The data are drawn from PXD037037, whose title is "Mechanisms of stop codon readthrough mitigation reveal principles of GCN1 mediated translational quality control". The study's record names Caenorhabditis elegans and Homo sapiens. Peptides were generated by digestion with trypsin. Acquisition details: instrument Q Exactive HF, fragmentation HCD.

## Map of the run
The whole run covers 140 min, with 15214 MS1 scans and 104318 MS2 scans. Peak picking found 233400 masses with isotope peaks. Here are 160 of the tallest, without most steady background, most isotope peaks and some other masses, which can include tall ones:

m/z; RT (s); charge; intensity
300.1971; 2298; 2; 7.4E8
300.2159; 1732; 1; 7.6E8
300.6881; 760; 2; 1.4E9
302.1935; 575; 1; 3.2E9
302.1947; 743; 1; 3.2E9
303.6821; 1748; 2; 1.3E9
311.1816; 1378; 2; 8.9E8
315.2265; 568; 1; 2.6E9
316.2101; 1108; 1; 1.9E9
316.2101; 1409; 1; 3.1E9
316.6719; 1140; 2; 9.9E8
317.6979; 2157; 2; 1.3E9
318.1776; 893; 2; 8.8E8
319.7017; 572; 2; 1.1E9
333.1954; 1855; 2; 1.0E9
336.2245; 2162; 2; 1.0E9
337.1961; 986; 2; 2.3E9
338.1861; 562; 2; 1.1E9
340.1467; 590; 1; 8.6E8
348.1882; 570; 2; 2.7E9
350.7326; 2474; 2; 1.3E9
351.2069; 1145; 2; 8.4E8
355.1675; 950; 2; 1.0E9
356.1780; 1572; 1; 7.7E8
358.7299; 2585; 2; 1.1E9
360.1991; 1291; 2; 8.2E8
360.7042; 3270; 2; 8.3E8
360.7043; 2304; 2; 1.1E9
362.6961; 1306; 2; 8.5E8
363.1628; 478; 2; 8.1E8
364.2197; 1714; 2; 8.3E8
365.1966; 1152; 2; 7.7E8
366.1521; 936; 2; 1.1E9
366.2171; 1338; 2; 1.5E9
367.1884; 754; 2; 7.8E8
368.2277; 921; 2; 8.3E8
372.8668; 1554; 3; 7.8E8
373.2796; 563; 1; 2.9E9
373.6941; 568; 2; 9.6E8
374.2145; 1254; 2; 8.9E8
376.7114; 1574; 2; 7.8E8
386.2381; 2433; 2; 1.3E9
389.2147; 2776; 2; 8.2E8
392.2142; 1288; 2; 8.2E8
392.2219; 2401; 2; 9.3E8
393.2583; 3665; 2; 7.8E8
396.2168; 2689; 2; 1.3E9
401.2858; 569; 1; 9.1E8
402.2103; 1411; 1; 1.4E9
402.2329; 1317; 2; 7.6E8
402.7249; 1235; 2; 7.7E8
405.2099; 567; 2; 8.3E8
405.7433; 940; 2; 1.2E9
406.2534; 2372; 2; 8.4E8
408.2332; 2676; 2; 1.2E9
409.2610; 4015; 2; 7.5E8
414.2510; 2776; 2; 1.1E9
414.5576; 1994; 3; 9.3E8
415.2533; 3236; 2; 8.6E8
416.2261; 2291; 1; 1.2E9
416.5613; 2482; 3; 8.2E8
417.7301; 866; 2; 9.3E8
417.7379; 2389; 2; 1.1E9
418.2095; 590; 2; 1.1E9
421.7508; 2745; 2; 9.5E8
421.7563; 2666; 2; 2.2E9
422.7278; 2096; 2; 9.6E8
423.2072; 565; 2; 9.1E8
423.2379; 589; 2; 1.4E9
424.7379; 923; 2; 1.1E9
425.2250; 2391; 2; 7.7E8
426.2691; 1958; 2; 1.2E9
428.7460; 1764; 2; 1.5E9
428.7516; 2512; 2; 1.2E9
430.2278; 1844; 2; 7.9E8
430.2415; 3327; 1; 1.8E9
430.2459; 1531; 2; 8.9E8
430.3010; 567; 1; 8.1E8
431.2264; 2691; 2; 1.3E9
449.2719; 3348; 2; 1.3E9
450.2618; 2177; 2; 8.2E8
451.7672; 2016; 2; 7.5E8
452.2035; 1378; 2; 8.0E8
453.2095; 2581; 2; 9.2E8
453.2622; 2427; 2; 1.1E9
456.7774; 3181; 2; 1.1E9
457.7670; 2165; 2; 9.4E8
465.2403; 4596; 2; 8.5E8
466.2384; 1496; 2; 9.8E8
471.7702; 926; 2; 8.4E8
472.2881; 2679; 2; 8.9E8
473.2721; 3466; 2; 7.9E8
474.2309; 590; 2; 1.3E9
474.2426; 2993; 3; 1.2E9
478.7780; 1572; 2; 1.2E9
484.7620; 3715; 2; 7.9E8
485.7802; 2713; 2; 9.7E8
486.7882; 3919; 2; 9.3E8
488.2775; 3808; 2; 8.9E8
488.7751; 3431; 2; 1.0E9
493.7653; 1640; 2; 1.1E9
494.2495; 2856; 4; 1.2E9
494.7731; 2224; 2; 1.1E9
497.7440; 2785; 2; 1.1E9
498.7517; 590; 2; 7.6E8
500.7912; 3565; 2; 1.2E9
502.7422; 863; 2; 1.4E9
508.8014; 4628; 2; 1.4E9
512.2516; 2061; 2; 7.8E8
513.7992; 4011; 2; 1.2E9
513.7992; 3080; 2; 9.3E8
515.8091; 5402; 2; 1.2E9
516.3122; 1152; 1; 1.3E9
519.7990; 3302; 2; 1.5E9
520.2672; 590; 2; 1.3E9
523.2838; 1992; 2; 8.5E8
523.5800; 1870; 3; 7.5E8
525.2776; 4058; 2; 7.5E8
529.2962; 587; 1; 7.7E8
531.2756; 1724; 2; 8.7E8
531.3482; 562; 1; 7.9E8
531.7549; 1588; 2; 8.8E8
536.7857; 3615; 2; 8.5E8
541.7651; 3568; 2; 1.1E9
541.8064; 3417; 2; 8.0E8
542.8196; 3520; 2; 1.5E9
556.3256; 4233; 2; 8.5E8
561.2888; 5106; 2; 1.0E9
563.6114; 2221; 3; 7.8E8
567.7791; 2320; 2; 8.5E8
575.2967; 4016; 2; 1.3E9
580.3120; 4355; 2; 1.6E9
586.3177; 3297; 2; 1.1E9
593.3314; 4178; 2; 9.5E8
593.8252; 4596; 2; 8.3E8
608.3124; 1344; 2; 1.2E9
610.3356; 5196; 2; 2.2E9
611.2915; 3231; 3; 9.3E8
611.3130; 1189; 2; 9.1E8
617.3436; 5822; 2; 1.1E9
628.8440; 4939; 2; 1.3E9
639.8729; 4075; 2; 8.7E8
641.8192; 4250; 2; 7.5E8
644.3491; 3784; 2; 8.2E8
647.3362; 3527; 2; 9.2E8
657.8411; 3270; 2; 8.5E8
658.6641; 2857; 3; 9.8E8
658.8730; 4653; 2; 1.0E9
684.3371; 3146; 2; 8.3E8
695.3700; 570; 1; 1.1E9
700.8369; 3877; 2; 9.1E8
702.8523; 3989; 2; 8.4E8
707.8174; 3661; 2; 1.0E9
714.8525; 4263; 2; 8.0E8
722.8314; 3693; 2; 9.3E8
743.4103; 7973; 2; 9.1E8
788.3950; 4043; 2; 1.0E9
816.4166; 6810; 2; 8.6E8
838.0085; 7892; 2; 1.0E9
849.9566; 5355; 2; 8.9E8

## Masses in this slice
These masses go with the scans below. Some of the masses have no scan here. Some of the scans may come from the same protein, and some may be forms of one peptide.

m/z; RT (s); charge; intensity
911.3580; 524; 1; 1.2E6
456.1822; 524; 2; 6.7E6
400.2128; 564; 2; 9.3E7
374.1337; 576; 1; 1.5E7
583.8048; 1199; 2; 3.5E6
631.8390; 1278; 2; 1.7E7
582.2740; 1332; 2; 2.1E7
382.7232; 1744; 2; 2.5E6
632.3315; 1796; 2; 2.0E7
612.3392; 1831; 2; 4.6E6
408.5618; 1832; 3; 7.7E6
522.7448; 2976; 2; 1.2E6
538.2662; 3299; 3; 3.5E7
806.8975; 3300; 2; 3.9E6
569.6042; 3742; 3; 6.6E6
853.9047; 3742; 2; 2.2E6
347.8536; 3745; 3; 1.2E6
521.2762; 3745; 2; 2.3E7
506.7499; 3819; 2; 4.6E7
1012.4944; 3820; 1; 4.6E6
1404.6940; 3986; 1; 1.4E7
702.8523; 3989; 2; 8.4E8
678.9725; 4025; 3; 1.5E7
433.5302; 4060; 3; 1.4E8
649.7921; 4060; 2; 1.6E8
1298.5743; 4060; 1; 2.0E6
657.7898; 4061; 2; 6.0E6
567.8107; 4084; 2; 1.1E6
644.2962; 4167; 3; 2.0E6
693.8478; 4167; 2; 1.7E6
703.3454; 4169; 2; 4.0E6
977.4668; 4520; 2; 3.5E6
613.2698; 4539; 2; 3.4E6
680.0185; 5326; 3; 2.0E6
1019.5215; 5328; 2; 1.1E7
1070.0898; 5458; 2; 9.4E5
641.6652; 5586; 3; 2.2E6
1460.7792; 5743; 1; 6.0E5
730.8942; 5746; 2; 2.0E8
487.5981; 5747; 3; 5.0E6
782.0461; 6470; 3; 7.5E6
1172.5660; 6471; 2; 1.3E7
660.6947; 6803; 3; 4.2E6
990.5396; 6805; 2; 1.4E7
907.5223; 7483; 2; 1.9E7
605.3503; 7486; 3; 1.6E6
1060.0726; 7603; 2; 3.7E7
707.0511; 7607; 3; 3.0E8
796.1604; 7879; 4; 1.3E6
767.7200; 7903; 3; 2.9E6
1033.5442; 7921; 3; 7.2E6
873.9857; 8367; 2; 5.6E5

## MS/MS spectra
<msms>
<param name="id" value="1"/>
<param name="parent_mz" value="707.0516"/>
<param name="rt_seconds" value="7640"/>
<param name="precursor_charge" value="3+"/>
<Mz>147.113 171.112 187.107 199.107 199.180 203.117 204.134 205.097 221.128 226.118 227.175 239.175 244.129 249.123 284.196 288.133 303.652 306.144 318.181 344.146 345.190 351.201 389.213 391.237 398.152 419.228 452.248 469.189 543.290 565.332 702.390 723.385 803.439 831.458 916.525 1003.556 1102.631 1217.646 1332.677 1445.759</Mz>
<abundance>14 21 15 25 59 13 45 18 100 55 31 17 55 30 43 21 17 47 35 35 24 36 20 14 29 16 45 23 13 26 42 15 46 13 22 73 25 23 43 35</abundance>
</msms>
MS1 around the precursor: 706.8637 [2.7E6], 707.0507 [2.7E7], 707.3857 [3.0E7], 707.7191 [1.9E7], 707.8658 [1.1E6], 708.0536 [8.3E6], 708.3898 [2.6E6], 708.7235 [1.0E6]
Peptide call: AATFGLILDDVSLTHLTFGK
How sure: firm
Peaks accounted for:
147.113 y1
171.112 internal-GL
187.107 y2-NH3
199.180 internal-LI-CO
204.134 y2
205.097 internal-FG
221.128 internal-TF-CO
226.118 b3-H2O
227.175 internal-LI
244.129 b3
249.123 internal-TF
284.196 internal-GLI
288.133 internal-TFG-H2O
306.144 internal-TFG
318.181 internal-FGL
344.146 internal-LDD
351.201 y3
419.228 internal-TFGL
452.248 y4
543.290 b6-H2O
565.332 y5
702.390 y6
723.385 y13²⁺
803.439 y7
916.525 y8
1003.556 y9
1102.631 y10
1217.646 y11
1332.677 y12
1445.759 y13

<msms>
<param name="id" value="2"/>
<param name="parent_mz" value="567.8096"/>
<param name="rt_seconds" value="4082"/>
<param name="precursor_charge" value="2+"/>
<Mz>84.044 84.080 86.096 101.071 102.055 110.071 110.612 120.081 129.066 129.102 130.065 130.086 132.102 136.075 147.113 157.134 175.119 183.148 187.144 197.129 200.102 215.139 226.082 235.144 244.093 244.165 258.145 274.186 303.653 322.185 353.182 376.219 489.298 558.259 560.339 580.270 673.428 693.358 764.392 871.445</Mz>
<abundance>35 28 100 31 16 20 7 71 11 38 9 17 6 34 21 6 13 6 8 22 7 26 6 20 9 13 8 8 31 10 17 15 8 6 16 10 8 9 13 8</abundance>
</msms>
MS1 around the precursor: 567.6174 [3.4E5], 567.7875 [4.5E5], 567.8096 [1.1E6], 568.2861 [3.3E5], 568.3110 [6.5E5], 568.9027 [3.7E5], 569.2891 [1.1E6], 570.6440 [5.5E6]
Peptide call: QDAFLALTQK
How sure: firm
Peaks accounted for:
84.044 imm(Q-NH3)
84.080 imm(K-NH3)
86.096 imm(L/I)
101.071 a1
120.081 imm(F)
129.102 y1-H2O
130.086 y1-NH3
147.113 y1
187.144 internal-LT-CO
197.129 internal-LT-H2O
215.139 internal-LT
226.082 b2-H2O
244.093 b2
258.145 y2-NH3
376.219 y3
489.298 y4
558.259 b5-NH3
560.339 y5
673.428 y6

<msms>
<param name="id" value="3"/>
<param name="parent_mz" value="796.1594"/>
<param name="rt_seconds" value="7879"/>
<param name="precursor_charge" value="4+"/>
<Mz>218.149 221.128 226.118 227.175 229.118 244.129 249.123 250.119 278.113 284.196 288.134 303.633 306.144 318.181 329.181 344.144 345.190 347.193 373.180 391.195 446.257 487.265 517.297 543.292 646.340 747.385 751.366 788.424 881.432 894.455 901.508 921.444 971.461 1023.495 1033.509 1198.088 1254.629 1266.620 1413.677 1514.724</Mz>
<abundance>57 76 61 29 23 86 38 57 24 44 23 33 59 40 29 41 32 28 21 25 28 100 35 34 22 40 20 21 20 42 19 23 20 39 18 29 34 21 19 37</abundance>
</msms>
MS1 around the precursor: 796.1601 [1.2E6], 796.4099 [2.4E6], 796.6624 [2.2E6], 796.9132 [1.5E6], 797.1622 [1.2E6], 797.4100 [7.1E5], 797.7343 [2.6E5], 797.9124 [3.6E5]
Relative to scan 1, this peptide measures about 1062.48 Da heavier. The peaks in common include scan 1's b3. Shifted by that mass, divided by the ion's charge: scan 1's y2 to 1266.620 (y11 here), y3 to 1413.677 (y12 here), y4 to 1514.724 (y13 here), y13²⁺ to 1254.629 (y22²⁺ here).
Peptide call: AATFGLILDDVSLTHLTFGK[+58.0055]EFTEAVEAK
How sure: fair
Peaks accounted for:
218.149 y2
221.128 internal-TF-CO
226.118 b3-H2O
227.175 internal-LI
229.118 internal-LD
244.129 b3
249.123 internal-TF
284.196 internal-GLI
288.134 internal-TFG-H2O
306.144 internal-TFG
318.181 internal-FGL
329.181 y3-H2O
344.144 internal-LDD
347.193 y3
373.180 b4-H2O
391.195 b4
446.257 y4
517.297 y5
543.292 b6-H2O
646.340 y6
747.385 y7
894.455 y8
1023.495 y9
1198.088 y21²⁺
1254.629 y22²⁺
1266.620 y11
1413.677 y12
1514.724 y13

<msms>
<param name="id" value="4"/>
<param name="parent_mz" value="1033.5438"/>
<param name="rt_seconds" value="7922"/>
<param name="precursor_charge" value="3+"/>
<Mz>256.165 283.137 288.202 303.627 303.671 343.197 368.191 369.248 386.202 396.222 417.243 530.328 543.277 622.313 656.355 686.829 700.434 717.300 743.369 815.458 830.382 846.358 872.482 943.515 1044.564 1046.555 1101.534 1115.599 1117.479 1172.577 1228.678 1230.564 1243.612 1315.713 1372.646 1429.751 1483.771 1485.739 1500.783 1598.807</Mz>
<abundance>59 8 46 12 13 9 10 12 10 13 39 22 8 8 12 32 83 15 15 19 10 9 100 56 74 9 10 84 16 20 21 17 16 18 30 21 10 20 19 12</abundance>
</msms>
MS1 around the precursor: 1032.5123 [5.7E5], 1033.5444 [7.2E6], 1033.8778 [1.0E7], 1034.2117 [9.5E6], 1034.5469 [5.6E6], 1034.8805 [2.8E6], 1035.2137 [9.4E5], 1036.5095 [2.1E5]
Peptide call: AAIISAEGDSK[+58.0055]AAELIANSLATAGDGLIELR
How sure: fair
Peaks accounted for:
256.165 b3
288.202 y2
369.248 b4
386.202 internal-IANS
417.243 y3
530.328 y4
622.313 b13²⁺
656.355 b7
686.829 b14²⁺
700.434 y6
743.369 b15²⁺
815.458 y7
872.482 y8
943.515 y9
1044.564 y10
1101.534 b11
1115.599 y11
1172.577 b12
1228.678 y12
1243.612 b13
1315.713 y13
1372.646 b14
1429.751 y14
1483.771 y15-NH3
1485.739 b15
1500.783 y15
1598.807 b16

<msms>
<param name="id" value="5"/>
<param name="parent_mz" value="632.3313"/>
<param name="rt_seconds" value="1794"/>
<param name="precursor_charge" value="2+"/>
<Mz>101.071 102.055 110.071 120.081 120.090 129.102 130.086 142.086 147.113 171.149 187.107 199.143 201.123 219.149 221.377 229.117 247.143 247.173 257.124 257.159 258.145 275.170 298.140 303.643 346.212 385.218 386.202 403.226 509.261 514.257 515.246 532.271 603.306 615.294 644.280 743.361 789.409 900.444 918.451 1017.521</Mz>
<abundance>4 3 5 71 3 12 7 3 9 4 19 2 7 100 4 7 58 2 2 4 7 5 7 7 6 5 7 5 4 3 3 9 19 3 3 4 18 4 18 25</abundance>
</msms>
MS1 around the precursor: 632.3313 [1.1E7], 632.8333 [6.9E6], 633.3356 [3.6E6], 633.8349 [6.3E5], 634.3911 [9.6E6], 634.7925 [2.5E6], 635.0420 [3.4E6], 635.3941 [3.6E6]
Peptide call: FVVEK[+58.0055]AEQQK
How sure: fair
Peaks accounted for:
101.071 imm(Q)
102.055 imm(E)
120.081 imm(F)
129.102 y1-H2O
130.086 y1-NH3
147.113 y1
171.149 internal-VV-CO
199.143 internal-VV
201.123 internal-VE-CO
219.149 a2
229.117 internal-VE
247.143 b2
257.124 internal-QQ
257.159 y2-H2O
258.145 y2-NH3
275.170 y2
346.212 b3
385.218 y3-H2O
386.202 y3-NH3
403.226 y3
509.261 y8²⁺
514.257 y4-H2O
515.246 y4-NH3
532.271 y4
603.306 y5
789.409 y6
900.444 y7-H2O
918.451 y7
1017.521 y8

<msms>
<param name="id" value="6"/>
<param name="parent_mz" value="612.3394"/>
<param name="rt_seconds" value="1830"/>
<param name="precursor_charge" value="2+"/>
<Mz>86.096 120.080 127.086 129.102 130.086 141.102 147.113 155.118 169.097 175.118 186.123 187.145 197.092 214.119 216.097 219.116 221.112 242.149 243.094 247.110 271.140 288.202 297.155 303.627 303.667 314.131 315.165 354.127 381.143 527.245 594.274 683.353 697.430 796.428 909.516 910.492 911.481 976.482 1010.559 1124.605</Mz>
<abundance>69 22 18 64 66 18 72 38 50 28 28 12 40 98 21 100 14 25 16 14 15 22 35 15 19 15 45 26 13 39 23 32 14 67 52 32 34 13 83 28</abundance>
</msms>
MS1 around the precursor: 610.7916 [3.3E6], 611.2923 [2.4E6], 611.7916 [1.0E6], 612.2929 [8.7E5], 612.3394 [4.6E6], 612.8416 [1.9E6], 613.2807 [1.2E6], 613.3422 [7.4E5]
Peptide call: VNTLIRPD[-18.0106]GEK
How sure: good
Peaks accounted for:
86.096 imm(L/I)
129.102 y1-H2O
130.086 y1-NH3
147.113 y1
186.123 a2
197.092 b2-NH3
214.119 b2
216.097 internal-NT
297.155 b3-H2O
315.165 b3
527.245 y5
683.353 y6
697.430 b6
796.428 y7
909.516 y8
1010.559 y9
1124.605 y10

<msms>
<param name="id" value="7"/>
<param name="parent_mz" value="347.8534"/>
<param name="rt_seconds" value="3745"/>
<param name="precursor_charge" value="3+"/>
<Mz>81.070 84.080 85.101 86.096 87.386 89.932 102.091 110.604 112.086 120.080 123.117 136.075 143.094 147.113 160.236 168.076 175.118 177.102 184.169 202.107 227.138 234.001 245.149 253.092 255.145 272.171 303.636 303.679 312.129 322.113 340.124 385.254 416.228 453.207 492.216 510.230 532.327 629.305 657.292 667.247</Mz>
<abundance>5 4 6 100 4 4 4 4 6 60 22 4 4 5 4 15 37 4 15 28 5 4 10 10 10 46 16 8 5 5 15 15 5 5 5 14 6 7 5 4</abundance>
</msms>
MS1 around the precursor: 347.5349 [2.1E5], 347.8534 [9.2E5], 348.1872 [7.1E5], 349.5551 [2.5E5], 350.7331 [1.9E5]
Peptide call: TFFNFLPR
How sure: good
Peaks accounted for:
86.096 imm(L/I)
112.086 imm(R-NH3)
120.080 imm(F)
175.118 y1
255.145 y2-NH3
272.171 y2
385.254 y3
492.216 b4-H2O
510.230 b4
532.327 y4
629.305 a5
657.292 b5

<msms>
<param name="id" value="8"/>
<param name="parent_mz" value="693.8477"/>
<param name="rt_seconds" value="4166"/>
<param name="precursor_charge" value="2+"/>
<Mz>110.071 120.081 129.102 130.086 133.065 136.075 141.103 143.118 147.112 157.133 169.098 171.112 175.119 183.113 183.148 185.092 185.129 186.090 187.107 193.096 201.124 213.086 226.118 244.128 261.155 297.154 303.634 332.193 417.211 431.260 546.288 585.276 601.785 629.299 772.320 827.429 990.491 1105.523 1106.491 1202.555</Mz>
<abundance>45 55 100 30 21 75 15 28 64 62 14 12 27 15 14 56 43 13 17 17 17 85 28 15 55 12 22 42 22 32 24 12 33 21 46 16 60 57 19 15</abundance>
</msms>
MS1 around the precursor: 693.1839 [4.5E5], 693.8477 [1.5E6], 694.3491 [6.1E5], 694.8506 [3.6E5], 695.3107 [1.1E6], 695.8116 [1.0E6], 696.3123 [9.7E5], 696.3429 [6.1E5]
Peptide call: LAPDYD[-18.0106]ALDVANK
How sure: good
Peaks accounted for:
129.102 y1-H2O
130.086 y1-NH3
136.075 imm(Y)
141.103 internal-AP-CO
143.118 internal-VA-CO
147.112 y1
157.133 a2
169.098 internal-AP
171.112 internal-VA
185.092 internal-PD-CO
185.129 b2
213.086 internal-PD
244.128 y2-NH3
261.155 y2
332.193 y3
431.260 y4
546.288 y5
601.785 y11²⁺
827.429 y8
990.491 y9
1105.523 y10
1202.555 y11

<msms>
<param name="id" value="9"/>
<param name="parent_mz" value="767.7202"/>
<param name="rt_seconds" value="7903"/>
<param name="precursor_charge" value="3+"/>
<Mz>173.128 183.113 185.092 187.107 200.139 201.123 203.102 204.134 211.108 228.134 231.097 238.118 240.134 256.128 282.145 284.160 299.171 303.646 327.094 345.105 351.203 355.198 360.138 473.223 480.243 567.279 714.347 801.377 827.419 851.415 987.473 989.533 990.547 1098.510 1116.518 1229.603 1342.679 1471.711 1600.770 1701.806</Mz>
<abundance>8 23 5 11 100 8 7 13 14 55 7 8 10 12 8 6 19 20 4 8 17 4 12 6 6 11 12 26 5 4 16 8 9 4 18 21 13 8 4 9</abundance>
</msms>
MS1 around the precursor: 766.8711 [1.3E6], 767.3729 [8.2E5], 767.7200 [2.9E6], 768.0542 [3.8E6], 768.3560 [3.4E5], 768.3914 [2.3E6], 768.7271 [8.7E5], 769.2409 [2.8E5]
Peptide call: NLATTVTEEILEK[+58.0055]SFSEFGK
How sure: fair
Peaks accounted for:
173.128 internal-TV-CO
183.113 internal-TV-H2O
185.092 internal-TT-H2O
187.107 y2-NH3
200.139 a2
201.123 internal-TV
203.102 internal-TT
204.134 y2
211.108 b2-NH3
228.134 b2
231.097 internal-TE
282.145 b3-NH3
299.171 b3
351.203 y3
360.138 internal-TEE
473.223 internal-TEEI
480.243 y4
567.279 y5
714.347 y6
801.377 y7
851.415 y14²⁺
987.473 y8
1098.510 y9-H2O
1116.518 y9
1229.603 y10
1342.679 y11
1471.711 y12
1600.770 y13
1701.806 y14

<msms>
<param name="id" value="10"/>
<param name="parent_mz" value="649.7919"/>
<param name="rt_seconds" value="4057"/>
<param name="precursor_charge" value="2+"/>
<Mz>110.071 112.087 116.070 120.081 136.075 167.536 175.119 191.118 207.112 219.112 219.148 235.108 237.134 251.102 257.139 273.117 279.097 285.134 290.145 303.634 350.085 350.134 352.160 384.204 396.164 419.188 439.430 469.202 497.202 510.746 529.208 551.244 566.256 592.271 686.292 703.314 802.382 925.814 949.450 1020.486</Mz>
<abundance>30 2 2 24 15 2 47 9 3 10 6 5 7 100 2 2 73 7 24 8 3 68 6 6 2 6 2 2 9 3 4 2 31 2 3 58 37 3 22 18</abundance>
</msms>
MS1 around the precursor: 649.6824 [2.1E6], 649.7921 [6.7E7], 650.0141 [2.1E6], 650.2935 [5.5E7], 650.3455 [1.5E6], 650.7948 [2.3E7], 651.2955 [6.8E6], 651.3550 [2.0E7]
Peptide call: DYAFVHFEDR
How sure: firm
Peaks accounted for:
110.071 imm(H)
112.087 imm(R-NH3)
120.081 imm(F)
136.075 imm(Y)
175.119 y1
191.118 internal-AF-CO
207.112 internal-YA-CO
219.112 internal-AF
235.108 internal-YA
237.134 internal-VH
251.102 a2
257.139 internal-HF-CO
273.117 y2-NH3
279.097 b2
285.134 internal-HF
290.145 y2
350.134 b3
352.160 y5²⁺
384.204 internal-FVH
419.188 y3
497.202 b4
510.746 y8²⁺
566.256 y4
686.292 y5-NH3
703.314 y5
802.382 y6
949.450 y7
1020.486 y8

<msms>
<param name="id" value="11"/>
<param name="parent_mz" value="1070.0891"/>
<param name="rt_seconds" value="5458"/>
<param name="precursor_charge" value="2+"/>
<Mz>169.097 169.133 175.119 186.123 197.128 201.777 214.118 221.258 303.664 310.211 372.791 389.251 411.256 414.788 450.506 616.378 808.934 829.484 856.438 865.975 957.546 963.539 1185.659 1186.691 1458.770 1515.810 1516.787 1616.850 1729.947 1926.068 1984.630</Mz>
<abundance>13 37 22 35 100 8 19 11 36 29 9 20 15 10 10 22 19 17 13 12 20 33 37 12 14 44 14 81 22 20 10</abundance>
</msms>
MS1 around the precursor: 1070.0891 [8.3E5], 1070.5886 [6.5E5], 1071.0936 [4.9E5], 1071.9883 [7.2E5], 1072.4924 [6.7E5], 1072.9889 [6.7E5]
Peptide call: NVPVITGSK[+58.0055]DLQNVNITLR
How sure: fair
Peaks accounted for:
169.133 internal-VP-CO
175.119 y1
186.123 a2
197.128 internal-VP
214.118 b2
310.211 internal-PVI
389.251 y3
616.378 y5
808.934 y14²⁺
829.484 y7
957.546 y8
963.539 y17²⁺
1185.659 y10
1515.810 y13
1616.850 y14
1729.947 y15
1926.068 y17

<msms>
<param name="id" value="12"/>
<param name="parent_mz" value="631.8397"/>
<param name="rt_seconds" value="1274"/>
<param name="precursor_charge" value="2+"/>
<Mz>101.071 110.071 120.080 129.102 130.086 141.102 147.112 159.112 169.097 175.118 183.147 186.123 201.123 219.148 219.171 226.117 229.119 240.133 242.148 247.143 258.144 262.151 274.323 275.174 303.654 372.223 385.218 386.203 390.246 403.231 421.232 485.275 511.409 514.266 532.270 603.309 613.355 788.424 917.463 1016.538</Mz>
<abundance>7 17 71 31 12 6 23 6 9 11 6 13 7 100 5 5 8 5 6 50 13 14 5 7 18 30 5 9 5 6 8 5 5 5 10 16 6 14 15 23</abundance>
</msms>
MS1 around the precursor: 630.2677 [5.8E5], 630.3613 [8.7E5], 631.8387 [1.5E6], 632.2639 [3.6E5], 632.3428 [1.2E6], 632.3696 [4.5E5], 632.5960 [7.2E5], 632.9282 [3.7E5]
Peptide call: FVVEK[+57.0215]AEQQK
How sure: fair
Peaks accounted for:
101.071 imm(Q)
120.080 imm(F)
129.102 y1-H2O
130.086 y1-NH3
147.112 y1
201.123 internal-VE-CO
219.148 a2
229.119 internal-VE
247.143 b2
258.144 y2-NH3
275.174 y2
385.218 y3-H2O
386.203 y3-NH3
403.231 y3
485.275 internal-VEK[+57.0215]A
514.266 y4-H2O
532.270 y4
603.309 y5
788.424 y6
917.463 y7
1016.538 y8

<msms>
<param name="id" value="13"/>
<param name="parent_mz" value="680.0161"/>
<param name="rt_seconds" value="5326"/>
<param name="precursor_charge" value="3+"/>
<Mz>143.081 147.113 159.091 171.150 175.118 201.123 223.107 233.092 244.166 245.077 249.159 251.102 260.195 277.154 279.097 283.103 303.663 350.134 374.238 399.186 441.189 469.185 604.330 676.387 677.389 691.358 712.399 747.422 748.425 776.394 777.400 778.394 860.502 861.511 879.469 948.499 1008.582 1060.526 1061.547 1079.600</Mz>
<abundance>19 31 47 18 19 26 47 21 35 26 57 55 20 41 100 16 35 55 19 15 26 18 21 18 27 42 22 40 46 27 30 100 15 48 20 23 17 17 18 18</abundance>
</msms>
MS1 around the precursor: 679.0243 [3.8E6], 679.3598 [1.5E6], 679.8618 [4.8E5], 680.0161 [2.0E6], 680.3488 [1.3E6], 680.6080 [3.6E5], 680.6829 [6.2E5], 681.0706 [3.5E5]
Peptide call: YLVGGLSGVDEGLSSTENLK
How sure: good
Peaks accounted for:
147.113 y1
249.159 a2
260.195 y2
277.154 b2
374.238 y3
604.330 y5
691.358 y6
778.394 y7
948.499 y9
1060.526 y10-NH3
Likely co-fragmented peptide: YDAFLASESLIK/2 at m/z 678.85, with b2 279.097, b3 350.134, y6 676.387, y7 747.422, y8 860.502

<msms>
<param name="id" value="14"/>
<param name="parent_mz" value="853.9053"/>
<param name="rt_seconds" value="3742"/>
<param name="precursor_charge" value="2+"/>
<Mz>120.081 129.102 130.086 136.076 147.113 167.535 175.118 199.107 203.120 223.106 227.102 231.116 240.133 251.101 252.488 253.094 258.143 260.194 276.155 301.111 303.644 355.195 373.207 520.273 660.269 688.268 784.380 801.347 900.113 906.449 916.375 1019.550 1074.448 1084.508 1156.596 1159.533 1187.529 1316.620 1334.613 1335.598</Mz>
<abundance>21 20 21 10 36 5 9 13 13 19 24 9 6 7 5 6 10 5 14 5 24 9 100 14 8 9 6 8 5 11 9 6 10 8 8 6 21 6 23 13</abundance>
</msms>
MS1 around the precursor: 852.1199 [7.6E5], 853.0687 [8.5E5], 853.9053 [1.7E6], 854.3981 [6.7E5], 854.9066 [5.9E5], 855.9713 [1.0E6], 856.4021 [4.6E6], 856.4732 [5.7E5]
Peptide call: SYGQDHLDTGLFPEK
How sure: firm
Peaks accounted for:
120.081 imm(F)
129.102 y1-H2O
130.086 y1-NH3
136.076 imm(Y)
147.113 y1
199.107 internal-PE-CO
223.106 a2
227.102 internal-PE
251.101 b2
253.094 internal-DH
258.143 y2-H2O
276.155 y2
301.111 internal-GQD
355.195 y3-H2O
373.207 y3
520.273 y4
660.269 a6
688.268 b6
801.347 b7
906.449 y8
916.375 b8
1019.550 y9
1074.448 b10
1156.596 y10
1159.533 a11
1187.529 b11
1334.613 b12

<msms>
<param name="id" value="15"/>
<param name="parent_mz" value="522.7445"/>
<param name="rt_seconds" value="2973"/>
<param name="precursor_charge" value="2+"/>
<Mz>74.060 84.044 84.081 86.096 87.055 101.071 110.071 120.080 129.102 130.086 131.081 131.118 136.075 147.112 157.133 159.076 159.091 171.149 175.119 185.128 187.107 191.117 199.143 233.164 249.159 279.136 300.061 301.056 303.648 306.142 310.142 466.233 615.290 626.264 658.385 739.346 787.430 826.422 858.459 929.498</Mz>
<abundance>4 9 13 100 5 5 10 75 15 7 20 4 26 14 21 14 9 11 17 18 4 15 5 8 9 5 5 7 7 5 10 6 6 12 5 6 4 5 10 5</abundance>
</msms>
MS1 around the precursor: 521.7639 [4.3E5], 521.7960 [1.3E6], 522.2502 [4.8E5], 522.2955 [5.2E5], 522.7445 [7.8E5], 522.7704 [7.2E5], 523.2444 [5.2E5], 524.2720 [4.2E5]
Peptide call: SAFLC[+57.0215]GVM[+31.9898]K
How sure: good
Peaks accounted for:
84.081 imm(K-NH3)
86.096 imm(L/I)
120.080 imm(F)
129.102 y1-H2O
130.086 y1-NH3
131.081 a2
147.112 y1
159.076 b2
306.142 b3
310.142 y2
466.233 y4
626.264 y5
739.346 y6

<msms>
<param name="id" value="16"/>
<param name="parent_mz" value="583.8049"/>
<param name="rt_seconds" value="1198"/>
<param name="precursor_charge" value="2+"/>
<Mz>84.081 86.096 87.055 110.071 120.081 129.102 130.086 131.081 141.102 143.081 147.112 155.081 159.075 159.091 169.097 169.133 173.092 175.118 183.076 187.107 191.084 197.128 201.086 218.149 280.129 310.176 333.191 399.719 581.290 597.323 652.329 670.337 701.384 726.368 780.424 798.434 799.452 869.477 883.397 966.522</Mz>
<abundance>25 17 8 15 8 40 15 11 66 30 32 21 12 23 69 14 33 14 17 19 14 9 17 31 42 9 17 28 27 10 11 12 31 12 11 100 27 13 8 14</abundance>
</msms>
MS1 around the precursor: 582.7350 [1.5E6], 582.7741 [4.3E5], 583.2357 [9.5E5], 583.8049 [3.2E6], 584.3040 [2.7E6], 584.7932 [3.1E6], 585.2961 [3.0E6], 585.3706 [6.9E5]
Peptide call: EAPAPPK[+58.0055]AEAK
How sure: fair
Peaks accounted for:
84.081 imm(K-NH3)
129.102 y1-H2O
130.086 y1-NH3
141.102 internal-AP-CO
147.112 y1
169.097 internal-AP
173.092 a2
183.076 b2-H2O
201.086 b2
218.149 y2
280.129 b3-H2O
399.719 y7²⁺
581.290 internal-PPK[+58.0055]AE
652.329 internal-PPK[+58.0055]AEA
701.384 y6
780.424 y7-H2O
798.434 y7
869.477 y8
966.522 y9

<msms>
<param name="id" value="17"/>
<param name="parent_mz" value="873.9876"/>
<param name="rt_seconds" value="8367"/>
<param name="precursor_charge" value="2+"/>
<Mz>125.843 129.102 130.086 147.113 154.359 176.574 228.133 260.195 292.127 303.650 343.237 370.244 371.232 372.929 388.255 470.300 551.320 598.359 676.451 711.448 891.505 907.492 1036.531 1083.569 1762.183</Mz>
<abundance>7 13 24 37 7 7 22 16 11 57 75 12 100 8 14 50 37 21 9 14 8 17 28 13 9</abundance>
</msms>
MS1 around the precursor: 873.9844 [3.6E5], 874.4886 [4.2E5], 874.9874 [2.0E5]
Peptide call: RTIVQLENEIYQIK
How sure: firm
Peaks accounted for:
129.102 y1-H2O
130.086 y1-NH3
147.113 y1
228.133 internal-VQ
260.195 y2
292.127 internal-YQ
370.244 y3-H2O
371.232 y3-NH3
388.255 y3
470.300 b4
551.320 y4
598.359 b5
711.448 b6
907.492 y7
1036.531 y8
1083.569 b9

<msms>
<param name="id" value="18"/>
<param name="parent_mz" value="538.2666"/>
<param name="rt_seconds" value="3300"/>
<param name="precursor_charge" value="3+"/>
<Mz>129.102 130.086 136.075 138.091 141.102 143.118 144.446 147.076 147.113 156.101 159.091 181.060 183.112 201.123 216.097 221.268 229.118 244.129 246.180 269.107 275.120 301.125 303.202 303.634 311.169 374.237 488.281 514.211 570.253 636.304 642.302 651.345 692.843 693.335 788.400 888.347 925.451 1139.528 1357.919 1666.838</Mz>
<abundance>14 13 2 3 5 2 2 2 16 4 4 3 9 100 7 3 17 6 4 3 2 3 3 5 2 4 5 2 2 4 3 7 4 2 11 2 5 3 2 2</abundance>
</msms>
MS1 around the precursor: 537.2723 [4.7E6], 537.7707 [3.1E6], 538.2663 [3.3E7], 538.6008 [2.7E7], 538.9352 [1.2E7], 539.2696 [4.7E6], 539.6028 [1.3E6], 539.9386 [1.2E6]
Peptide call: DLLSQMHHYNAGVK
How sure: firm
Peaks accounted for:
129.102 y1-H2O
130.086 y1-NH3
136.075 imm(Y)
147.113 y1
201.123 a2
216.097 internal-SQ
229.118 b2
246.180 y2
269.107 internal-MH
303.202 y3
374.237 y4
488.281 y5
636.304 y11²⁺
651.345 y6
692.843 y12²⁺
788.400 y7
925.451 y8

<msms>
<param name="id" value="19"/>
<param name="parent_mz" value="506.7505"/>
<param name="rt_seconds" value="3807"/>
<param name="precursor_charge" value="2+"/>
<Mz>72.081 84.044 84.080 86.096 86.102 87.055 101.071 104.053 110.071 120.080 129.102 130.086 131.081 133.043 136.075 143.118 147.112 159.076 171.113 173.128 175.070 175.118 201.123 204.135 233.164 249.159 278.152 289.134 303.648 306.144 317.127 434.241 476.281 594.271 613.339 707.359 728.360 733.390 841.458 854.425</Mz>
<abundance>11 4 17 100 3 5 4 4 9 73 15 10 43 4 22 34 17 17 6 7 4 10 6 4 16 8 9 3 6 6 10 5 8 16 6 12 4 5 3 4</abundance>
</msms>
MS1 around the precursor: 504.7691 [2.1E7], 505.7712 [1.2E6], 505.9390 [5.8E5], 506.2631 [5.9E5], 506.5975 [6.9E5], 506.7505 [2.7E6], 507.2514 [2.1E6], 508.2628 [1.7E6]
Compared with scan 15, the neutral mass is about 31.99 Da lighter. Shared peaks include scan 15's b2, b3 and y1. Shifted by that mass: that scan's y2 to 278.152, y4 to 434.241, y5 to 594.271, y6 to 707.359.
Peptide call: SAFLC[+57.0215]GVMK
How sure: firm
Peaks accounted for:
72.081 imm(V)
84.080 imm(K-NH3)
86.096 imm(L/I)
104.053 imm(M)
120.080 imm(F)
129.102 y1-H2O
130.086 y1-NH3
131.081 a2
133.043 imm(C(cam))
147.112 y1
159.076 b2
278.152 y2
306.144 b3
317.127 internal-C[+57.0215]GV
434.241 y4
594.271 y5
707.359 y6
854.425 y7

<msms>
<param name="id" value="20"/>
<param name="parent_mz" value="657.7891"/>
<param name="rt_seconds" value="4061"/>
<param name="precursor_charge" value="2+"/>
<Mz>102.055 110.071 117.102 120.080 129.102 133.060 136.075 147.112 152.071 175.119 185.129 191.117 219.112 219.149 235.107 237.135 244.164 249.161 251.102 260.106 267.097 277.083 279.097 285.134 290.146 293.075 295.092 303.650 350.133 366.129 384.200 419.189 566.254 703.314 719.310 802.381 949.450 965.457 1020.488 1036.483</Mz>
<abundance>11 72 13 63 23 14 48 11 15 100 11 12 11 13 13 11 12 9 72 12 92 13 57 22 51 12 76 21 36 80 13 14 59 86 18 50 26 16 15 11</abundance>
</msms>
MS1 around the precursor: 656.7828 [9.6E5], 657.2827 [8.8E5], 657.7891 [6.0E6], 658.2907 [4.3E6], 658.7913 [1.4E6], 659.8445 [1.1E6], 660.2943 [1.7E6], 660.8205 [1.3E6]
Peptide call: unassigned

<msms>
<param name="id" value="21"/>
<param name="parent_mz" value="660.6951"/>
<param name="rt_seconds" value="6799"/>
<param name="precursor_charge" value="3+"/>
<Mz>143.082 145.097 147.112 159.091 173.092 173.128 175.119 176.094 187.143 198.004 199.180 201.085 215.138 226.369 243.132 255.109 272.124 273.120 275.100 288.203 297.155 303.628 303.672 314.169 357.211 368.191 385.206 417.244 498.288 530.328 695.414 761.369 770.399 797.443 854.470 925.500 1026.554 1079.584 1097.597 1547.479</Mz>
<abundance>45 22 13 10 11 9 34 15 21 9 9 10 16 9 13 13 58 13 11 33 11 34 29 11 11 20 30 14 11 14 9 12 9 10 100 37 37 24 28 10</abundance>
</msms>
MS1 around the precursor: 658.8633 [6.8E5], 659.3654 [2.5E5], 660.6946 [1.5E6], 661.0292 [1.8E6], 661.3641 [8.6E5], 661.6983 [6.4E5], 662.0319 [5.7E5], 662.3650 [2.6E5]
Peptide call: AAELIANSLATAGD[-18.0106]GLIELR
How sure: good
Peaks accounted for:
143.082 b2
145.097 internal-AT-CO
173.092 internal-AT
175.119 y1
201.085 internal-AE
215.138 internal-EL-CO
243.132 internal-EL
255.109 internal-ANS-H2O
272.124 b3
273.120 internal-ANS
288.203 y2
314.169 internal-AEL
357.211 a4
385.206 b4
417.244 y3
498.288 b5
530.328 y4
770.399 b8
797.443 y7
854.470 y8
925.500 y9
1026.554 y10
1079.584 y11-H2O
1097.597 y11

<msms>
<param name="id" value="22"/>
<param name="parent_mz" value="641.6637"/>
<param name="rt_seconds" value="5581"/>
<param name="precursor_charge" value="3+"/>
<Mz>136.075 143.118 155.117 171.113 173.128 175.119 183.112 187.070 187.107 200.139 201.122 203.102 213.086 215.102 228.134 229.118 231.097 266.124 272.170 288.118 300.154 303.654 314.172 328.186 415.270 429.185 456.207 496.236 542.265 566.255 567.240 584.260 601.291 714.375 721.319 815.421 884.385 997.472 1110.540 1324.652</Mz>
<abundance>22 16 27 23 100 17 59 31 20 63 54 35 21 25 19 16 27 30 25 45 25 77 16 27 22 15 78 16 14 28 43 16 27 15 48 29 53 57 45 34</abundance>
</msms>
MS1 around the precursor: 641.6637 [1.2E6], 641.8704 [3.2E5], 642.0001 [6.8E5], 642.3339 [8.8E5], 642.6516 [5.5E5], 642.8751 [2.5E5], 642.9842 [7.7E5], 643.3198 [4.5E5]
Peptide call: VTEGLVDVILYHQPDD[-18.0106]K
How sure: tentative
Could also be: VTEGLVDVILYHQPD[-18.0106]DK, tentative
Too few site-determining ions to place the modification firmly.
Peaks accounted for, taking the likeliest candidate:
136.075 imm(Y)
143.118 internal-GL-CO
171.113 internal-GL
173.128 a2
183.112 b2-H2O
187.070 internal-EG
187.107 internal-VD-CO
201.122 b2
203.102 internal-TE-CO
213.086 internal-PD
215.102 internal-VD
231.097 internal-TE
266.124 internal-HQ
288.118 internal-TEG
300.154 internal-EGL
314.172 internal-VDV
328.186 internal-LVD
429.185 internal-YHQ
456.207 y4
542.265 internal-LYHQ
566.255 y5-H2O
567.240 y5-NH3
584.260 y5
714.375 b7
721.319 y6
884.385 y7
997.472 y8
1110.540 y9
1324.652 y11

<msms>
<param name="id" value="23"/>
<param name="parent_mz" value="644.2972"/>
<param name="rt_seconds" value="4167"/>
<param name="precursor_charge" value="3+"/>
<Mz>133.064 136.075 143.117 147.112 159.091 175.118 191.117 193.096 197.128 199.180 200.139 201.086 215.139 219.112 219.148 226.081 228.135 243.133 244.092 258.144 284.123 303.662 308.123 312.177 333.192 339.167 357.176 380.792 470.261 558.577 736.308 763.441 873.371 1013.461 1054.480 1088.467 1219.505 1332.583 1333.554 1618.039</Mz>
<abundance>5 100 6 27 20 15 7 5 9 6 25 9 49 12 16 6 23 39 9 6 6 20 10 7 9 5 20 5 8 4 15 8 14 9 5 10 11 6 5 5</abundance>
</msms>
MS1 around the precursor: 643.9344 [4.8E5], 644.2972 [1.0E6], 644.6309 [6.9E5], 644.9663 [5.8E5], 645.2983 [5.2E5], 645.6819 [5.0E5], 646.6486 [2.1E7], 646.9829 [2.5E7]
Peptide call: IENLELMSQHGC[+57.0215]N[+0.9840]AWK
How sure: good
Peaks accounted for:
147.112 y1
159.091 imm(W)
200.139 internal-NL-CO
215.139 a2
226.081 internal-EN-H2O
228.135 internal-NL
243.133 b2
244.092 internal-EN
333.192 y2
339.167 b3-H2O
357.176 b3
470.261 b4
736.308 y6
873.371 y7
1088.467 y9
1219.505 y10
1332.583 y11

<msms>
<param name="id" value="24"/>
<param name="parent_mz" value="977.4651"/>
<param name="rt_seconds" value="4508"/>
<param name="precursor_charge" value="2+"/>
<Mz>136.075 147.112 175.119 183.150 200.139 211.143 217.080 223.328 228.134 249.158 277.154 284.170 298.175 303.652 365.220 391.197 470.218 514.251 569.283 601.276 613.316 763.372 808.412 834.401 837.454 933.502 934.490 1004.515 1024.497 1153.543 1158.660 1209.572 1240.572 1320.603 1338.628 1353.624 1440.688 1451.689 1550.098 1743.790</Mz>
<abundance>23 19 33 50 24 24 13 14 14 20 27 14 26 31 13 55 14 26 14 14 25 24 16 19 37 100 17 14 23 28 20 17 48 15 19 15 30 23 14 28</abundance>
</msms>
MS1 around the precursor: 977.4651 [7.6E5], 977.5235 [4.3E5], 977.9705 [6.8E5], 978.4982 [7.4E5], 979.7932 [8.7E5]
Peptide call: PLSSESLSESEYIEEVR
How sure: firm
Peaks accounted for:
136.075 imm(Y)
175.119 y1
183.150 a2
211.143 b2
298.175 b3
514.251 b5
601.276 b6
808.412 y6
1024.497 y8
1153.543 y9
1240.572 y10
1440.688 y12
1743.790 y15

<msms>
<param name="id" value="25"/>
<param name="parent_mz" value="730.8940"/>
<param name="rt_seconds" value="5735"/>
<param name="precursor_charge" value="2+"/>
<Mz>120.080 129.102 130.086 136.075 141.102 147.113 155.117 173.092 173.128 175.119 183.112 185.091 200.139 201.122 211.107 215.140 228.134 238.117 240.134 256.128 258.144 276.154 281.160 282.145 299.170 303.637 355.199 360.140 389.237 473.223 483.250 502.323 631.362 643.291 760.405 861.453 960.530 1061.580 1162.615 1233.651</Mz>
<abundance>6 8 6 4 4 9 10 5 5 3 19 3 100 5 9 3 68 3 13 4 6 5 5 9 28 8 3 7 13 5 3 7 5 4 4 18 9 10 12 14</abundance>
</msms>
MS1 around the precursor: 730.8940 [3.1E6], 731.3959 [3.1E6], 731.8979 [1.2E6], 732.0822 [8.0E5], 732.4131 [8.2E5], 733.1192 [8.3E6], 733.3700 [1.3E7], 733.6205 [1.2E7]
Peptide call: NLATTVTEEILEK
How sure: firm
Peaks accounted for:
129.102 y1-H2O
130.086 y1-NH3
147.113 y1
173.092 internal-AT
173.128 internal-TV-CO
183.112 internal-TV-H2O
200.139 a2
201.122 internal-TV
211.107 b2-NH3
228.134 b2
258.144 y2-H2O
276.154 y2
281.160 b3-H2O
282.145 b3-NH3
299.170 b3
360.140 internal-TEE
389.237 y3
473.223 internal-TEEI
483.250 b5-H2O
502.323 y4
631.362 y5
760.405 y6
861.453 y7
960.530 y8
1061.580 y9
1162.615 y10
1233.651 y11

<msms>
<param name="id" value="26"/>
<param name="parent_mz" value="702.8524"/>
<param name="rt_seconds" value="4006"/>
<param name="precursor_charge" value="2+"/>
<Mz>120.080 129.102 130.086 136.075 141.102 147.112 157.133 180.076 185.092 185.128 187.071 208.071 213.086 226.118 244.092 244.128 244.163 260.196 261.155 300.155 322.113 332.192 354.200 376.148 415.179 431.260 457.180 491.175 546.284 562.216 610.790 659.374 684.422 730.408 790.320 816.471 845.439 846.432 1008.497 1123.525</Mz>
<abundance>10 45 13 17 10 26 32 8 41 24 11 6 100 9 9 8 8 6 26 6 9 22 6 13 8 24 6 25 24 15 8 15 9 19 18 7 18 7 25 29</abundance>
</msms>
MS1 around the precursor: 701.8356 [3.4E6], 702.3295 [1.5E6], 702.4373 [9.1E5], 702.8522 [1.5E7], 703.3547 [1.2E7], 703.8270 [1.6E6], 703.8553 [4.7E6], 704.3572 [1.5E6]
Compared with scan 8, this peptide measures about 18.01 Da heavier. Recurring here: that scan's b2, y1, y2, y3, y4 and y5. Shifted by that mass, divided by the ion's charge: that scan's y8 to 845.439, y9 to 1008.497, y10 to 1123.525, y11²⁺ to 610.790.
Peptide call: LAPDYDALDVANK
How sure: firm
Peaks accounted for:
129.102 y1-H2O
130.086 y1-NH3
136.075 imm(Y)
147.112 y1
157.133 a2
185.092 internal-PD-CO
185.128 b2
187.071 internal-DA
213.086 internal-PD
244.128 y2-NH3
261.155 y2
300.155 internal-DAL
332.192 y3
376.148 internal-PDY
415.179 internal-DALD
431.260 y4
491.175 internal-PDYD
546.284 y5
562.216 internal-PDYDA
610.790 y11²⁺
659.374 y6
730.408 y7
845.439 y8
1008.497 y9
1123.525 y10

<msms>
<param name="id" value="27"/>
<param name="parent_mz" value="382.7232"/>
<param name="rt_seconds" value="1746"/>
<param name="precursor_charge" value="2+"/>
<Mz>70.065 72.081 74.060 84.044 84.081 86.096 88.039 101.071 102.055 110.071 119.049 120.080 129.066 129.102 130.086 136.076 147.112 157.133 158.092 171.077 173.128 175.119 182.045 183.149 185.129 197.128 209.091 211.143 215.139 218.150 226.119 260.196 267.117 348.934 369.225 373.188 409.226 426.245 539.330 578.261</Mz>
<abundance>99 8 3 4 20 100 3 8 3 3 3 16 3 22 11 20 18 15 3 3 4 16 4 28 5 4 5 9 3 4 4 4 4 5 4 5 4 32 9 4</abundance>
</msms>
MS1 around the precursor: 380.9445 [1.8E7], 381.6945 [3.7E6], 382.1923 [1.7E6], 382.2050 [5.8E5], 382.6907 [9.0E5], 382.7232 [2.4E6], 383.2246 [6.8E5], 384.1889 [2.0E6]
Peptide call: GAPLGPPR
How sure: firm
Peaks accounted for:
70.065 imm(P)
86.096 imm(L/I)
101.071 a2
129.066 b2
158.092 y1-NH3
175.119 y1
183.149 internal-PL-CO
211.143 internal-PL
226.119 b3
369.225 y3
426.245 y4
539.330 y5

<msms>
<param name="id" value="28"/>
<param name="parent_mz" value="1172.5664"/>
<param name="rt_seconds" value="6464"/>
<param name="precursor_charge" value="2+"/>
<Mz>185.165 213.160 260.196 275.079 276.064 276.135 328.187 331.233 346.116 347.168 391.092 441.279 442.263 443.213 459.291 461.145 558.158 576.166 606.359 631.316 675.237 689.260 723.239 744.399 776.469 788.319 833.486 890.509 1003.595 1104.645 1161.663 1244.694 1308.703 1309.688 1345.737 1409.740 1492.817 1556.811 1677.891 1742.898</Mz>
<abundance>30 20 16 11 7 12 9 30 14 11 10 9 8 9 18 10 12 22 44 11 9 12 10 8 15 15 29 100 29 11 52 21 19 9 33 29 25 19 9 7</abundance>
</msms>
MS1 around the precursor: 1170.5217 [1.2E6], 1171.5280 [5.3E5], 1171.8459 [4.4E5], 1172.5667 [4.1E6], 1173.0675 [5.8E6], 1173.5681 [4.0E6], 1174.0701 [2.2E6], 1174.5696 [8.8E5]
Peptide call: IVDDC[+57.0215]GGAFTM[+15.9949]GTIGGGIFQAIK
How sure: firm
Peaks accounted for:
185.165 a2
213.160 b2
260.196 y2
275.079 internal-C[+57.0215]GG
276.064 internal-DC[+57.0215]
276.135 internal-FQ
328.187 b3
331.233 y3
346.116 internal-C[+57.0215]GGA
347.168 internal-FQA
391.092 internal-DDC[+57.0215]
441.279 y4-H2O
442.263 y4-NH3
443.213 b4
459.291 y4
606.359 y5
776.469 y7
788.319 b8
833.486 y8
890.509 y9
1003.595 y10
1104.645 y11
1161.663 y12
1244.694 y13-CH4SO
1308.703 y13
1345.737 y14-CH4SO
1409.740 y14
1492.817 y15-CH4SO
1556.811 y15
1677.891 y18-CH4SO

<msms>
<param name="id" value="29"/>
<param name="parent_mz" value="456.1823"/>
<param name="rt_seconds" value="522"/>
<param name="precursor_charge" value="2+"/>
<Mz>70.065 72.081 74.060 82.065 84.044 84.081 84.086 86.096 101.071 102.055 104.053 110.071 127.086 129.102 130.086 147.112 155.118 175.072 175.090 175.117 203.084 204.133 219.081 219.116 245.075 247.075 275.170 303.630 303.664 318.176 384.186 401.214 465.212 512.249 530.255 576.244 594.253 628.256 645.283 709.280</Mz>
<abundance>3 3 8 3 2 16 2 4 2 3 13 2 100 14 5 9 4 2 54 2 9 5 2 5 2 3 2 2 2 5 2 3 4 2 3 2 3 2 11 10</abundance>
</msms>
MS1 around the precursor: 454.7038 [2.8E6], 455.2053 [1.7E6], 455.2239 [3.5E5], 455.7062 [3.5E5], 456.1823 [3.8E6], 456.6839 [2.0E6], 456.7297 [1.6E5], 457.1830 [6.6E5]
Peptide call: AMDEM[+15.9949]NGK
How sure: firm
Peaks accounted for:
84.044 imm(E-H2O)
84.081 imm(K-NH3)
102.055 imm(E)
104.053 imm(M)
129.102 y1-H2O
130.086 y1-NH3
147.112 y1
175.090 a2
203.084 b2
204.133 y2
318.176 y3
401.214 y4-CH4SO
465.212 y4
530.255 y5-CH4SO
576.244 y5-H2O
594.253 y5
645.283 y6-CH4SO
709.280 y6

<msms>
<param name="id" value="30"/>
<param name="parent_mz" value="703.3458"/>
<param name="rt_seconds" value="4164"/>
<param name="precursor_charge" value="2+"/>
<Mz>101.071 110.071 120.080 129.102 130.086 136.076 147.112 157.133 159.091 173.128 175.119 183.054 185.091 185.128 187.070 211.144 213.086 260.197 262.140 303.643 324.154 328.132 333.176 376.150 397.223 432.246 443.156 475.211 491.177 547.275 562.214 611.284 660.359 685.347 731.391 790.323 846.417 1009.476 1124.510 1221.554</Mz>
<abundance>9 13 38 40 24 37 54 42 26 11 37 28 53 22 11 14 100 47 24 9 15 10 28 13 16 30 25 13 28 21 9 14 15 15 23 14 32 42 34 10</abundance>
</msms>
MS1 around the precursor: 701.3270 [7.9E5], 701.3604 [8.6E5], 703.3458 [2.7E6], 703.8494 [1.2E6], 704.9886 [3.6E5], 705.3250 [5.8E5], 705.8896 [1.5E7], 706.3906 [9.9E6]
Relative to scan 26, the neutral mass is about 0.99 Da heavier. Recurring here: scan 26's b2 and y1. Moved by the same mass: that scan's y2 to 262.140, y3 to 333.176, y4 to 432.246, y5 to 547.275, y6 to 660.359.
Peptide call: LAPDYDALDVAN[+0.9840]K
How sure: firm
Peaks accounted for:
129.102 y1-H2O
130.086 y1-NH3
136.076 imm(Y)
147.112 y1
157.133 a2
185.091 internal-PD-CO
185.128 b2
187.070 internal-DA
213.086 internal-PD
262.140 y2
333.176 y3
376.150 internal-PDY
432.246 y4
491.177 internal-PDYD
547.275 y5
562.214 internal-PDYDA
611.284 y11²⁺
660.359 y6
731.391 y7
846.417 y8
1009.476 y9
1124.510 y10
1221.554 y11

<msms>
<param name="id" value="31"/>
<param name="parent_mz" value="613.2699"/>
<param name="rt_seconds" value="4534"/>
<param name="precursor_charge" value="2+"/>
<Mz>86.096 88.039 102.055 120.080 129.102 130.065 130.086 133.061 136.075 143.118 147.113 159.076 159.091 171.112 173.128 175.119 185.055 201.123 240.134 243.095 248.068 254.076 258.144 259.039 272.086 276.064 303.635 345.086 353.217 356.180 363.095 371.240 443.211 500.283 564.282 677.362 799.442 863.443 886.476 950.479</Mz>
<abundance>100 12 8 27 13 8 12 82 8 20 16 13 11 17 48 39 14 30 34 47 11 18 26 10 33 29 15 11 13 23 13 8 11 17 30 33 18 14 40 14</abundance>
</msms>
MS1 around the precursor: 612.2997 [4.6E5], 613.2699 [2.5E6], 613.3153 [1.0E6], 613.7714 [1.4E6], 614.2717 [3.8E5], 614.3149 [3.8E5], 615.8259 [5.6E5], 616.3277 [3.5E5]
Peptide call: DC[+57.0215]SWIEM[+15.9949]IR
How sure: firm
Peaks accounted for:
86.096 imm(L/I)
88.039 a1
102.055 imm(E)
159.091 imm(W)
175.119 y1
248.068 a2
276.064 b2
345.086 b3-H2O
363.095 b3
371.240 y3-CH4SO
500.283 y4-CH4SO
564.282 y4
677.362 y5
799.442 y6-CH4SO
863.443 y6
886.476 y7-CH4SO
950.479 y7

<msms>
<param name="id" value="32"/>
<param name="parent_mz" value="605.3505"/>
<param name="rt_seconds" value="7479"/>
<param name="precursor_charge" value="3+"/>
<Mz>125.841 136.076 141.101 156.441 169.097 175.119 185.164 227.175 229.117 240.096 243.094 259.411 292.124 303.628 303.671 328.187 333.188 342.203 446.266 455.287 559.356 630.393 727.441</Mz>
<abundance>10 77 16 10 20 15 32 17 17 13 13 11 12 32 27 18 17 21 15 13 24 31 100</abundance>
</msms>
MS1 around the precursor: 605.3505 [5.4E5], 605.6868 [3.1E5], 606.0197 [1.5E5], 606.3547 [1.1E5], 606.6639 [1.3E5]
Peptide call: VLDILLEQYPALITGR
How sure: good
Peaks accounted for:
136.076 imm(Y)
141.101 internal-PA-CO
169.097 internal-PA
175.119 y1
185.164 a2
227.175 internal-IL
229.117 internal-LD
328.187 b3
333.188 y3
342.203 internal-LDI
446.266 y4
455.287 internal-LDIL
559.356 y5
630.393 y6
727.441 y7

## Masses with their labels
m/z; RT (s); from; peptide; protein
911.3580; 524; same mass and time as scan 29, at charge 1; AMDEM[+15.9949]NGK; HNRNPR
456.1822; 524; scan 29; AMDEM[+15.9949]NGK; HNRNPR
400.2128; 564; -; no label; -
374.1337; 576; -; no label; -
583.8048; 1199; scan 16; EAPAPPK[+58.0055]AEAK (uncertain); RPL23A, if the peptide is right
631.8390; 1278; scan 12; FVVEK[+57.0215]AEQQK (uncertain); PHB1, if the peptide is right
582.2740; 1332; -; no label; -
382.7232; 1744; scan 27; GAPLGPPR; HNRNPR
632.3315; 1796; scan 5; FVVEK[+58.0055]AEQQK (uncertain); PHB1, if the peptide is right
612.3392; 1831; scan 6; VNTLIRPD[-18.0106]GEK; RPL23A
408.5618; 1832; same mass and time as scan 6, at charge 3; VNTLIRPD[-18.0106]GEK; RPL23A
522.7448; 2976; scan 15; SAFLC[+57.0215]GVM[+31.9898]K; HNRNPR (or a close relative)
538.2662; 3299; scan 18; DLLSQMHHYNAGVK; TEX10
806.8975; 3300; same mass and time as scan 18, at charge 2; DLLSQMHHYNAGVK; TEX10
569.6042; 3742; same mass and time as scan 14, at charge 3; SYGQDHLDTGLFPEK; SLC5A6
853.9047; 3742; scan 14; SYGQDHLDTGLFPEK; SLC5A6
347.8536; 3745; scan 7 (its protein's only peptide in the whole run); TFFNFLPR; Sulfatase domain-containing protein (O45205) (rests on one peptide)
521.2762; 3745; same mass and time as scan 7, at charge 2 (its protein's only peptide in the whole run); TFFNFLPR; Sulfatase domain-containing protein (O45205) (rests on one peptide)
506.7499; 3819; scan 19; SAFLC[+57.0215]GVMK; HNRNPR (or a close relative)
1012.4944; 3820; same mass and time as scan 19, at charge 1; SAFLC[+57.0215]GVMK; HNRNPR (or a close relative)
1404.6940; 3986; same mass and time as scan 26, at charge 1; LAPDYDALDVANK; RPL23A
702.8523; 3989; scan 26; LAPDYDALDVANK; RPL23A
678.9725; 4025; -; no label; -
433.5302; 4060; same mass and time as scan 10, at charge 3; DYAFVHFEDR; HNRNPR
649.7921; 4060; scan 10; DYAFVHFEDR; HNRNPR
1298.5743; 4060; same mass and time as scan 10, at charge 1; DYAFVHFEDR; HNRNPR
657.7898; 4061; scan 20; no label; -
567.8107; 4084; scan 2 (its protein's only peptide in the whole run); QDAFLALTQK; LARS2 (rests on one peptide)
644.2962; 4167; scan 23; IENLELMSQHGC[+57.0215]N[+0.9840]AWK; BCAS2
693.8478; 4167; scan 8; LAPDYD[-18.0106]ALDVANK; RPL23A
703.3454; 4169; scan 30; LAPDYDALDVAN[+0.9840]K; RPL23A
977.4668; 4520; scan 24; PLSSESLSESEYIEEVR; FAM133B
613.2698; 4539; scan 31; DC[+57.0215]SWIEM[+15.9949]IR; TEX10
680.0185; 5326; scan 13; YLVGGLSGVDEGLSSTENLK; TEX10
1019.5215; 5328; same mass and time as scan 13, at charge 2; YLVGGLSGVDEGLSSTENLK; TEX10
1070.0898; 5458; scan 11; NVPVITGSK[+58.0055]DLQNVNITLR (uncertain); PHB1, if the peptide is right
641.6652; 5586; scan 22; VTEGLVDVILYHQPDD[-18.0106]K (only a guess); HNRNPR, if the peptide is right
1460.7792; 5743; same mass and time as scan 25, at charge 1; NLATTVTEEILEK; HNRNPR
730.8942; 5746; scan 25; NLATTVTEEILEK; HNRNPR
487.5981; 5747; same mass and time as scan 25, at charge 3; NLATTVTEEILEK; HNRNPR
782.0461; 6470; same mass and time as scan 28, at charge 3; IVDDC[+57.0215]GGAFTM[+15.9949]GTIGGGIFQAIK; TIMM17A
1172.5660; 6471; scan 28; IVDDC[+57.0215]GGAFTM[+15.9949]GTIGGGIFQAIK; TIMM17A
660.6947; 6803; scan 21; AAELIANSLATAGD[-18.0106]GLIELR; PHB1
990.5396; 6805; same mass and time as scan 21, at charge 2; AAELIANSLATAGD[-18.0106]GLIELR; PHB1
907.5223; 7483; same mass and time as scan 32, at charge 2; VLDILLEQYPALITGR; TEX10
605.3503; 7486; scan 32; VLDILLEQYPALITGR; TEX10
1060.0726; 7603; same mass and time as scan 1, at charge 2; AATFGLILDDVSLTHLTFGK; PHB1
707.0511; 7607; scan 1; AATFGLILDDVSLTHLTFGK; PHB1
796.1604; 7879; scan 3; AATFGLILDDVSLTHLTFGK[+58.0055]EFTEAVEAK (uncertain); PHB1, if the peptide is right
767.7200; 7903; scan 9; NLATTVTEEILEK[+58.0055]SFSEFGK (uncertain); HNRNPR, if the peptide is right
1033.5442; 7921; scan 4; AAIISAEGDSK[+58.0055]AAELIANSLATAGDGLIELR (uncertain); PHB1, if the peptide is right
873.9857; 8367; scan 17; RTIVQLENEIYQIK; BCAS2

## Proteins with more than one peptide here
- Scans 1 and 21: 2 peptides of Prohibitin 1 (PHB1, P35232, Homo sapiens). These scans cover residues 158-177 and 220-239 of its 272 residues. Scans 3, 4, 5, 11 and 12 may belong here too.
- Scans 6, 8, 26 and 30: 2 peptides of Large ribosomal subunit protein uL23 (RPL23A, P62750, Homo sapiens). These scans cover residues 124-134 and 140-152 of its 156 residues. Scan 16 may belong here too.
- Scans 10, 15, 19, 25, 27 and 29: 5 peptides of Heterogeneous nuclear ribonucleoprotein R (HNRNPR, O43390, Homo sapiens). These scans cover residues 95-103, 347-359, 375-384, 390-397 and 533-540 of its 633 residues. 1 of the peptides could also come from a close relative. Scans 9 and 22 may belong here too.
- Scans 13, 18, 31 and 32: 4 peptides of Testis-expressed protein 10 (TEX10, Q9NXF1, Homo sapiens). These scans cover residues 61-74, 163-178, 299-318 and 453-461 of its 929 residues.
- Scans 17 and 23: 2 peptides of Pre-mRNA-splicing factor SPF27 (BCAS2, O75934, Homo sapiens). These scans cover residues 121-136 and 197-210 of its 225 residues.